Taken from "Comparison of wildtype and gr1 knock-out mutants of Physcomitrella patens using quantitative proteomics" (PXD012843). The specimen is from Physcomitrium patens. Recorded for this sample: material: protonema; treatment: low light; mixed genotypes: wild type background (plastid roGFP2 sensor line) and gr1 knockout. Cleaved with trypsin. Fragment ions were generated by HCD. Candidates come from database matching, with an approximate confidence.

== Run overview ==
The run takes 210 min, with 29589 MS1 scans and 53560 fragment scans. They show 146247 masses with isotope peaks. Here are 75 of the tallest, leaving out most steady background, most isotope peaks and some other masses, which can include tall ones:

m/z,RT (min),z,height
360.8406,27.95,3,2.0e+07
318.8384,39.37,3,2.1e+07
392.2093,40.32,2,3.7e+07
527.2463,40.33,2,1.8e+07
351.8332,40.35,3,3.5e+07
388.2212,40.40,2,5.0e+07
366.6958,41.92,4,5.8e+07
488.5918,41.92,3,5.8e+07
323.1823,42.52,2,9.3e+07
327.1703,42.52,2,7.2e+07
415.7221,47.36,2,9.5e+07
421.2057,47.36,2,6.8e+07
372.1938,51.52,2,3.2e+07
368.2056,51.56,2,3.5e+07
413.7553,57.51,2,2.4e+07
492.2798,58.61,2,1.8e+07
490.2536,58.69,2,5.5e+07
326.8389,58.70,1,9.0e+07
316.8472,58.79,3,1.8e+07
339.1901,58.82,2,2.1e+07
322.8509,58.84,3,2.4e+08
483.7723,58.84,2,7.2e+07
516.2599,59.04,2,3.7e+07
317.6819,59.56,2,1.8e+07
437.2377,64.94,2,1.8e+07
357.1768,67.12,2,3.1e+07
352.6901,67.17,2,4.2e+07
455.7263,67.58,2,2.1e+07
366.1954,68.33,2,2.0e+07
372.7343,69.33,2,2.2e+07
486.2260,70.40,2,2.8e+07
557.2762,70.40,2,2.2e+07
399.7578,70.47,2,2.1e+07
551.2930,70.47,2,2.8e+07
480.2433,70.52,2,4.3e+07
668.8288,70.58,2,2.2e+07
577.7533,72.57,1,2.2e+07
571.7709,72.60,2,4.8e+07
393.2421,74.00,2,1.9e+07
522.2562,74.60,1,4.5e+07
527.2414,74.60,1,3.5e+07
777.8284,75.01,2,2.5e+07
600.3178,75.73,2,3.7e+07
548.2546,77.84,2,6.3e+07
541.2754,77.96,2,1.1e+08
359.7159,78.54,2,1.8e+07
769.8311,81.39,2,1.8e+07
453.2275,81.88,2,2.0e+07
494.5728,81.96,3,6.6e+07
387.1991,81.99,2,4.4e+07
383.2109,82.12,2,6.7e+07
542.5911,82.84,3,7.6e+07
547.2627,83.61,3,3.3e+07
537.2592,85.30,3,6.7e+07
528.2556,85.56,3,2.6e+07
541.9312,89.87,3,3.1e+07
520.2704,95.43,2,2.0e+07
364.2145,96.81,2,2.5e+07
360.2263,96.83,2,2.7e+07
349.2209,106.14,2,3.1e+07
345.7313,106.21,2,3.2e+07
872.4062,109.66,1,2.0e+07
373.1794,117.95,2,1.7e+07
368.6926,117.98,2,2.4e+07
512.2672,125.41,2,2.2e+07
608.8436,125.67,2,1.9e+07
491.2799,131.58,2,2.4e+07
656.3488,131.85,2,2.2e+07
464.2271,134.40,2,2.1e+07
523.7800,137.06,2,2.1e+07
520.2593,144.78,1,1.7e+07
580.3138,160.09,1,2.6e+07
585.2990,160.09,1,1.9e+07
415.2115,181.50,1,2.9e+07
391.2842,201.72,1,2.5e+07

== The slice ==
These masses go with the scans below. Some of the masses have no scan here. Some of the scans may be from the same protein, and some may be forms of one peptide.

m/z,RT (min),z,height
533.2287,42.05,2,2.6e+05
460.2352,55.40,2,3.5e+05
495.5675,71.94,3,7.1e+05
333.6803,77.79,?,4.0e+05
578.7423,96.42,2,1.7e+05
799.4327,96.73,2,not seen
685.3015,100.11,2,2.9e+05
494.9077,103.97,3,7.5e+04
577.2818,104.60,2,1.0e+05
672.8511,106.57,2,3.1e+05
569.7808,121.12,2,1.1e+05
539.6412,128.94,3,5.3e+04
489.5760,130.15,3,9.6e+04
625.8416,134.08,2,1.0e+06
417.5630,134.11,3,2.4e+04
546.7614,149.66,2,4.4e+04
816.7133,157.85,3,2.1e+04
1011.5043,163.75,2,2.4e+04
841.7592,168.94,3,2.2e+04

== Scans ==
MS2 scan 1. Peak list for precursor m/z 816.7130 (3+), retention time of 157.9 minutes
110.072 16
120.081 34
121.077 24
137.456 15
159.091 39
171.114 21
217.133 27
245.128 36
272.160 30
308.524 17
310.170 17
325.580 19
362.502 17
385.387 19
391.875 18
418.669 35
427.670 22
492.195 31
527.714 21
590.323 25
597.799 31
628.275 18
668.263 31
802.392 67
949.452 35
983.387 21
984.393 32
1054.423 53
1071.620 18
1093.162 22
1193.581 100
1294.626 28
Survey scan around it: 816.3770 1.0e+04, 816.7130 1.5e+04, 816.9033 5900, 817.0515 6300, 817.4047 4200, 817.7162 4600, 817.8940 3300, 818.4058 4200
Top hit: HSDSGPSWEAVTPFFPDDQISK selected as M+1
Confidence: 90%
Competing matches: -
Source protein: Uncharacterized protein (LOC112287751, A0A2K1JZT3)
Matched peaks:
110.072  immonium H
120.081  immonium F
159.091  immonium W
171.114  AV internal
217.133  PF-CO internal
245.128  PF internal
272.160  AVT internal
418.669  b8-H2O^2+
427.670  b8^2+
492.195  b9^2+
527.714  b10^2+
668.263  b7
802.392  y7
949.452  y8
983.387  b9
984.393  b9 isotope
1054.423  b10
1193.581  y10
1294.626  y11

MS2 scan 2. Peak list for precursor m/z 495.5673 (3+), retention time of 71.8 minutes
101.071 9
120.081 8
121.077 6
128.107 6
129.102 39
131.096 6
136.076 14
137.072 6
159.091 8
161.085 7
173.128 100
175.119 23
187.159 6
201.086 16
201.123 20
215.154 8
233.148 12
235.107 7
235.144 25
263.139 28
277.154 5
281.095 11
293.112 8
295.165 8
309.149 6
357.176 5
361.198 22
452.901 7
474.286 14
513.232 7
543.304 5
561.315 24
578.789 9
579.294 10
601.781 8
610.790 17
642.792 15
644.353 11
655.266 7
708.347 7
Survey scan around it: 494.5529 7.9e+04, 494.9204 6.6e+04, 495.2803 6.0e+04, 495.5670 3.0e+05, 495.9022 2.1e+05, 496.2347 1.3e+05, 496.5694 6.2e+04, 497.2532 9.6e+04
Top hit: TVKDEGM[+15.9949]M[+15.9949]SLWR
Confidence: 99%
Competing matches: -
Source protein: a variant or close relative of ADP/ATP translocase (LOC112294188, A0A2K1J443)
Matched peaks:
159.091  immonium W
173.128  a2
175.119  y1
201.123  b2
361.198  y2
474.286  y3
543.304  y4-H2O
561.315  y4
610.790  y10-CH4SO^2+
642.792  y10^2+
644.353  y5-CH4SO
708.347  y5

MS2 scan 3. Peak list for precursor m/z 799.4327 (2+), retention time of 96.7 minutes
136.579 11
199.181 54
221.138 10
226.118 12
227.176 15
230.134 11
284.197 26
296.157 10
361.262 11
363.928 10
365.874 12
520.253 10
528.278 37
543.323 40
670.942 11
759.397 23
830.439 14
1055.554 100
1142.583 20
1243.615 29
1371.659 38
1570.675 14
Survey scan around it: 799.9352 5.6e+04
Top hit: LIGATSPQASEPGTIR
Confidence: 99%
Competing matches: -
Source protein: Nucleoside diphosphate kinase (LOC112278538, A0A2K1IAV3)
Matched peaks:
199.181  a2
226.118  PQ internal
227.176  b2
284.197  b3
528.278  y10^2+
543.323  b6
759.397  y7
830.439  y8
1055.554  b11
1142.583  y11
1243.615  y12

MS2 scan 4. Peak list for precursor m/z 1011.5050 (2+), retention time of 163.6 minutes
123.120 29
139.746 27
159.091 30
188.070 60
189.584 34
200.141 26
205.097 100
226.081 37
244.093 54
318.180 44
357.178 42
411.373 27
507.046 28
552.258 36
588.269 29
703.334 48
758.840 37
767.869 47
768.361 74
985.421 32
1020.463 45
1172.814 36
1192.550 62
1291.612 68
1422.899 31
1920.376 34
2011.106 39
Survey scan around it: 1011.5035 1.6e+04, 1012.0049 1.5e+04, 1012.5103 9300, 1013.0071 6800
Top hit: NIIHGSDGPETAVNEIGLW
Confidence: 90%
Competing matches: -
Source protein: Nucleoside diphosphate kinase (LOC112278538, A0A2K1IAV3)
Matched peaks:
159.091  immonium W
200.141  a2
205.097  y1
226.081  NE-H2O internal
244.093  NE internal
318.180  y2
552.258  b11-H2O^2+
588.269  b12-NH3^2+
703.334  b14^2+
758.840  b15-H2O^2+
767.869  b15^2+
1020.463  b10
1192.550  b12
1291.612  b13

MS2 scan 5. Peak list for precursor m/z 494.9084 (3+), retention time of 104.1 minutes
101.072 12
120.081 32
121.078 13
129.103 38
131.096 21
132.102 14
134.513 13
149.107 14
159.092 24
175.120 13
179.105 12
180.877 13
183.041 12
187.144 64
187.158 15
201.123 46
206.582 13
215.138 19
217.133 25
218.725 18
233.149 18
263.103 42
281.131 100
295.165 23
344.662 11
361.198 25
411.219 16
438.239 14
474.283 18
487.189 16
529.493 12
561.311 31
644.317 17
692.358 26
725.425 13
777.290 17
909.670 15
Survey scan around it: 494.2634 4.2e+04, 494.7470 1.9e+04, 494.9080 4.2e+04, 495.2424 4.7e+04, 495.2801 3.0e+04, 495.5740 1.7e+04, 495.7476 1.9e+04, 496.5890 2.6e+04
Top hit: TIKDEGM[+15.9949]MSLWR
Confidence: 90%
Competing matches: TIKDEGMM[+15.9949]SLWR, probability 10%
The doubt is over which residue is modified.
Source protein: a variant or close relative of ADP/ATP translocase (LOC112294188, A0A2K1J443)
Matched peaks (best match):
159.092  immonium W
175.120  y1
187.144  a2
215.138  b2
361.198  y2
474.283  y3
561.311  y4
644.317  b6
692.358  y5

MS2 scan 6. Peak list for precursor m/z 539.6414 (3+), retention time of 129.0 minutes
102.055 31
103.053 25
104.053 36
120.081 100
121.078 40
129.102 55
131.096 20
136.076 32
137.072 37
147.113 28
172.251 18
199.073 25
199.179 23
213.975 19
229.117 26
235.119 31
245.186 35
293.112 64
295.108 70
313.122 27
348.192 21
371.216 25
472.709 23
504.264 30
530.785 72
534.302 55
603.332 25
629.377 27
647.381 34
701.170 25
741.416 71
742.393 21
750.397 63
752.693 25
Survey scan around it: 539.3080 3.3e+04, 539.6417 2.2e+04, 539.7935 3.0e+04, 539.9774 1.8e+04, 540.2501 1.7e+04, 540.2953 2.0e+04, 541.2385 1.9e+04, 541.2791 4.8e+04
Top hit: HPSVILIDPPASIEK selected as M+1
Confidence: 85%
Competing matches: -
Source protein: Inositol-tetrakisphosphate 1-kinase (LOC112289031, A9RIR3)
Matched peaks:
102.055  immonium E
129.102  y1-H2O
147.113  y1
235.119  b2
371.216  y7^2+
534.302  b5
629.377  b6-H2O
647.381  b6
741.416  y7

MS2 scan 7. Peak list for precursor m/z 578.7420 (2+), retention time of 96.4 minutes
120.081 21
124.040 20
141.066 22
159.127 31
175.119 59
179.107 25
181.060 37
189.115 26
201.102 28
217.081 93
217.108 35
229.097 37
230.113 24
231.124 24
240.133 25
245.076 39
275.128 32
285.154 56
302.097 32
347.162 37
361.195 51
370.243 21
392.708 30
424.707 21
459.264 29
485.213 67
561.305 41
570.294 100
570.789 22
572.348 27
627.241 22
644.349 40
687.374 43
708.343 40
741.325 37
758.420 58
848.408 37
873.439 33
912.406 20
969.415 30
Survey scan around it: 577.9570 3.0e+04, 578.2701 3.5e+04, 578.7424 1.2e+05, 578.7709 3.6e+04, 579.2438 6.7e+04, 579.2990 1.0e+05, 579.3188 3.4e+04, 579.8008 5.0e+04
Relative to scan 5, the neutral mass is about 326.23 Da lighter. Shared peaks include scan 5's y1, y2 and y4.
Top hit: DEGM[+15.9949]M[+15.9949]SLWR
Confidence: 99%
Competing matches: -
Source protein: a variant or close relative of ADP/ATP translocase (LOC112294188, A0A2K1J443)
Matched peaks:
175.119  y1
217.081  a2
245.076  b2
302.097  b3
361.195  y2
561.305  y4
644.349  y5-CH4SO
708.343  y5
848.408  y7-CH4SO
912.406  y7
Probable co-eluting peptide: QGVDADINGLR (2+, m/z 579.30): b3 285.154, y4 459.264, y5 572.348, y6 687.374, y8 873.439

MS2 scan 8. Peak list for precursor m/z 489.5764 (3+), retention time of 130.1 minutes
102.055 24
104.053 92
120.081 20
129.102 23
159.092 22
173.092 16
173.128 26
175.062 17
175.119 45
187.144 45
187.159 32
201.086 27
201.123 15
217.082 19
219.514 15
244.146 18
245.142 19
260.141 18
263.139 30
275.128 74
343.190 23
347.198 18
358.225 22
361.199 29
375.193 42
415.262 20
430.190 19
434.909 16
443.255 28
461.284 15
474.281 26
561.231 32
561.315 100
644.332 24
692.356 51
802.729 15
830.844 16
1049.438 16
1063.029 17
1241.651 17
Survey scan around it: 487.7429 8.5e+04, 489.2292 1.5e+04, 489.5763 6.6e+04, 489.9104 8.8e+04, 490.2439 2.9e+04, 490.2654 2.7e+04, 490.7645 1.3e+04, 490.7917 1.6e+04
Compared with scan 5, this peptide measures about 16.00 Da lighter. The peaks in common include that scan's b6, y1, y2, y3, y4 and y5.
Top hit: TIKDEGMMSLWR
Confidence: 99%
Competing matches: -
Source protein: a variant or close relative of ADP/ATP translocase (LOC112294188, A0A2K1J443)
Matched peaks:
102.055  immonium E
104.053  immonium M
159.092  immonium W
175.119  y1
187.144  a2
343.190  y2-H2O
361.199  y2
474.281  y3
561.315  y4
644.332  b6
692.356  y5

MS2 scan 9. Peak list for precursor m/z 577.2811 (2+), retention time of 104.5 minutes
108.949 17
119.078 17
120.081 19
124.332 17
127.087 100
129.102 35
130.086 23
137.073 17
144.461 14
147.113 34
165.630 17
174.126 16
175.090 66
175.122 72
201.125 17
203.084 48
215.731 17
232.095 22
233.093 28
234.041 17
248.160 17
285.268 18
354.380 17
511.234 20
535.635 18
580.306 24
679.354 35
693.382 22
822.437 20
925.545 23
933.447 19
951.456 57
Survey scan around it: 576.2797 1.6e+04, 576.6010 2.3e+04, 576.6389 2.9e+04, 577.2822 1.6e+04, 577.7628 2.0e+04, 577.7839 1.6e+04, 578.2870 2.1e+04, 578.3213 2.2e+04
Top hit: AMEEIFGQTK
Confidence: 99%
Competing matches: -
Source protein: ATP synthase subunit O, mitochondrial (LOC112274244, A9SXC7)
Matched peaks:
120.081  immonium F
129.102  y1-H2O
130.086  y1-NH3
147.113  y1
175.090  a2
203.084  b2
248.160  y2
580.306  y5
693.382  y6
822.437  y7

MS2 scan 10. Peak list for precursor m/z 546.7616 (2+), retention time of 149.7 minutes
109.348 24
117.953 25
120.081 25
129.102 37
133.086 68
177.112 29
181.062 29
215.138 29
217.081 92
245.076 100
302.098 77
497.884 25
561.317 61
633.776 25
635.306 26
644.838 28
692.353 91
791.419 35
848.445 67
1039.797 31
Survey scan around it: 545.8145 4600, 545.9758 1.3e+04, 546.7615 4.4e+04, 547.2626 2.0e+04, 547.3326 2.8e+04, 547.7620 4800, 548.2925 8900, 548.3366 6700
Top hit: DEGVMSLWR
Confidence: 99%
Competing matches: -
Source protein: ADP/ATP translocase (LOC112294188, A0A2K1J443)
Matched peaks:
217.081  a2
245.076  b2
302.098  b3
561.317  y4
692.353  y5
791.419  y6
848.445  y7

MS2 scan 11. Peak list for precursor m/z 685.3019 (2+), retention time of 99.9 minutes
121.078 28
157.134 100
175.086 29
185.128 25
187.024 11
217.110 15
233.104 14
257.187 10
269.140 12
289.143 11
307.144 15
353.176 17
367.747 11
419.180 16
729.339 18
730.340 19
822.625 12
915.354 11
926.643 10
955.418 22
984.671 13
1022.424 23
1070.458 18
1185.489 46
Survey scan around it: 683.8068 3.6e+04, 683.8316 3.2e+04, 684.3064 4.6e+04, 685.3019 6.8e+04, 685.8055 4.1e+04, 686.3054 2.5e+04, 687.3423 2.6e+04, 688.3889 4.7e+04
Top hit: AIDDGADYIEC[+57.0215]K
Confidence: 90%
Competing matches: -
Source protein: glycerophosphodiester phosphodiesterase (LOC112276983, A0A2K1L345)
Matched peaks:
157.134  a2
185.128  b2
307.144  y2
955.418  y8
1070.458  y9
1185.489  y10

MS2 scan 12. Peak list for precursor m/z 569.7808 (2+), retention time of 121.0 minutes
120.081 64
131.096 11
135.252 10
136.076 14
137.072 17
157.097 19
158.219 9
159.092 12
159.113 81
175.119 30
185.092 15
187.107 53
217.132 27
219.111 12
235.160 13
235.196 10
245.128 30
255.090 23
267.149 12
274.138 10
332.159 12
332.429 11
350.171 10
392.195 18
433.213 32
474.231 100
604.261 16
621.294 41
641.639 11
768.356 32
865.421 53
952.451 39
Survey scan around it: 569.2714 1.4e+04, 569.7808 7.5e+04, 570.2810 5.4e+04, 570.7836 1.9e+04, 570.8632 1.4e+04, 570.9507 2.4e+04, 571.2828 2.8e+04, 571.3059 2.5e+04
Top hit: SVSPFFPSDR
Confidence: 99%
Competing matches: -
Source protein: Uncharacterized protein (LOC112287751, A0A2K1JZT3)
Matched peaks:
120.081  immonium F
157.097  SP-CO internal
159.113  a2
175.119  y1
185.092  SP internal
187.107  b2
217.132  PF-CO internal
245.128  PF internal
274.138  b3
332.159  SPF internal
392.195  PFF internal
433.213  y7^2+
474.231  y4
621.294  y5
865.421  y7
952.451  y8

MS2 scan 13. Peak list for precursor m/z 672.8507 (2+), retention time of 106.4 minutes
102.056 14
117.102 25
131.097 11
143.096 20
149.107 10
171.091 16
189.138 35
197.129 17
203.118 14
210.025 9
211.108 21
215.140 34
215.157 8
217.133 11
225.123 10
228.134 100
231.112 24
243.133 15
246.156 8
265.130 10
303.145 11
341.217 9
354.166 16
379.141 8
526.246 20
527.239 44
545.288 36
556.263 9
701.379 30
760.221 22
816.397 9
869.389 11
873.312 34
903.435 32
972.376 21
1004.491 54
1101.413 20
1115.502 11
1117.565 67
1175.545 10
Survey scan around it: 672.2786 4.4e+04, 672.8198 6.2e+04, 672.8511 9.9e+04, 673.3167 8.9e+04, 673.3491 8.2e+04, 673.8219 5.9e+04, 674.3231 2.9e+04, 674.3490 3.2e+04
Top hit: VQITSDGVPIC[+57.0215]R
Confidence: 99%
Competing matches: -
Source protein: glycerophosphodiester phosphodiesterase (LOC112276983, A0A2K1L345)
Matched peaks:
197.129  VP internal
211.108  b2-NH3
215.140  IT internal
228.134  b2
341.217  b3
545.288  y4
701.379  y6
816.397  y7
903.435  y8
1004.491  y9
1117.565  y10

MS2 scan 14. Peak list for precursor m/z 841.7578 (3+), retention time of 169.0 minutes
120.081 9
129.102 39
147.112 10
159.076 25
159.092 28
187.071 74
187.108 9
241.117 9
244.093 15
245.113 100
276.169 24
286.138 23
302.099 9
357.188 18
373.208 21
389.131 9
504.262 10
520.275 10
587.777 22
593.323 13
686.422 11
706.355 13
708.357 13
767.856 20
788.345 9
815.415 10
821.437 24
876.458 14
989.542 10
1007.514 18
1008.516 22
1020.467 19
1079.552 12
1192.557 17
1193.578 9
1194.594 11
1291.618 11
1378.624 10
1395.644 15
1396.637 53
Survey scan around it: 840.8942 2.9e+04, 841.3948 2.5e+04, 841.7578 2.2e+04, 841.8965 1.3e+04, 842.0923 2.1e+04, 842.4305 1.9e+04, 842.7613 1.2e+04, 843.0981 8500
Against scan 4, the neutral mass is about 501.26 Da heavier. Recurring here: that scan's b10, b12, b13 and b15^2+. Shifted by that mass: scan 4's y1 to 706.355 (y5 here).
Top hit: NIIHGSDGPETAVNEIGLWFKPE
Confidence: 90%
Competing matches: -
Source protein: Nucleoside diphosphate kinase (LOC112278538, A0A2K1IAV3)
Matched peaks:
120.081  immonium F
159.092  immonium W
187.108  y3^2+
245.113  y2
357.188  GLW internal
373.208  y3
504.262  GLWF internal
520.275  y4
587.777  b12-H2O^2+
706.355  y5
767.856  b15^2+
876.458  y7
989.542  y8
1020.467  b10
1192.557  b12
1291.618  b13

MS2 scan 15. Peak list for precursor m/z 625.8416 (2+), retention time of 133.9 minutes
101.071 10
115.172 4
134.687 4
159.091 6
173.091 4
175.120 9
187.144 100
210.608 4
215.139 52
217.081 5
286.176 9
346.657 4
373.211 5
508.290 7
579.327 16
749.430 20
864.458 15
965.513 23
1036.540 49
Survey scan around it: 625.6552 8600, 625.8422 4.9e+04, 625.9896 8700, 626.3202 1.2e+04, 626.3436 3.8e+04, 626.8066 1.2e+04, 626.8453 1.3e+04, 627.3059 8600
Top hit: TLATDGIAGLYR
Confidence: 99%
Competing matches: -
Source protein: ADP/ATP translocase (LOC112294188, A0A2K1J443)
Matched peaks:
173.091  AT internal
175.120  y1
187.144  a2
215.139  b2
217.081  TD internal
286.176  b3
508.290  y4
579.327  y5
749.430  y7
864.458  y8
965.513  y9
1036.540  y10

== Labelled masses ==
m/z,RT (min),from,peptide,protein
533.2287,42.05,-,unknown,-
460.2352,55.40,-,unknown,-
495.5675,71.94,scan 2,TVKDEGM[+15.9949]M[+15.9949]SLWR,a variant or close relative of ADP/ATP translocase (A0A2K1J443)
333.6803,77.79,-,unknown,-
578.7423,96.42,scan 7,DEGM[+15.9949]M[+15.9949]SLWR,a variant or close relative of ADP/ATP translocase (A0A2K1J443)
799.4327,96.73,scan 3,LIGATSPQASEPGTIR,Nucleoside diphosphate kinase (A0A2K1IAV3)
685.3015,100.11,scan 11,AIDDGADYIEC[+57.0215]K,glycerophosphodiester phosphodiesterase (A0A2K1L345)
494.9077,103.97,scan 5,TIKDEGM[+15.9949]MSLWR (site uncertain),a variant or close relative of ADP/ATP translocase (A0A2K1J443)
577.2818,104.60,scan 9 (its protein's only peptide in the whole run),AMEEIFGQTK,"ATP synthase subunit O, mitochondrial (A9SXC7) (rests on one peptide)"
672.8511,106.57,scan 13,VQITSDGVPIC[+57.0215]R,glycerophosphodiester phosphodiesterase (A0A2K1L345)
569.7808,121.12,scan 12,SVSPFFPSDR,Uncharacterized protein (A0A2K1JZT3)
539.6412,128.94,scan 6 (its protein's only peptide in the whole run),HPSVILIDPPASIEK selected as M+1,Inositol-tetrakisphosphate 1-kinase (A9RIR3) (rests on one peptide)
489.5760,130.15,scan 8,TIKDEGMMSLWR,a variant or close relative of ADP/ATP translocase (A0A2K1J443)
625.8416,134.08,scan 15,TLATDGIAGLYR,ADP/ATP translocase (A0A2K1J443)
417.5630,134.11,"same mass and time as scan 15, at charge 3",TLATDGIAGLYR,ADP/ATP translocase (A0A2K1J443)
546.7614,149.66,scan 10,DEGVMSLWR,ADP/ATP translocase (A0A2K1J443)
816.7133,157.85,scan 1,HSDSGPSWEAVTPFFPDDQISK selected as M+1,Uncharacterized protein (A0A2K1JZT3)
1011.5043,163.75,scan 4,NIIHGSDGPETAVNEIGLW,Nucleoside diphosphate kinase (A0A2K1IAV3)
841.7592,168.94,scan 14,NIIHGSDGPETAVNEIGLWFKPE,Nucleoside diphosphate kinase (A0A2K1IAV3)

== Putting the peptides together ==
- Scans 1 and 12: 2 peptides of Uncharacterized protein (LOC112287751, A0A2K1JZT3). These scans cover residues 356-365 and 433-454 of its 618 residues.
- Scans 2, 5, 7, 8, 10 and 15: 5 peptides of ADP/ATP translocase (LOC112294188, A0A2K1J443) or of its close relatives.
- Scans 3, 4 and 14: 3 peptides of Nucleoside diphosphate kinase (LOC112278538, A0A2K1IAV3). These scans cover residues 171-186 and 196-218 of its 233 residues.
- Scans 11 and 13: 2 peptides of glycerophosphodiester phosphodiesterase (LOC112276983, A0A2K1L345). These scans cover residues 380-403 of its 768 residues.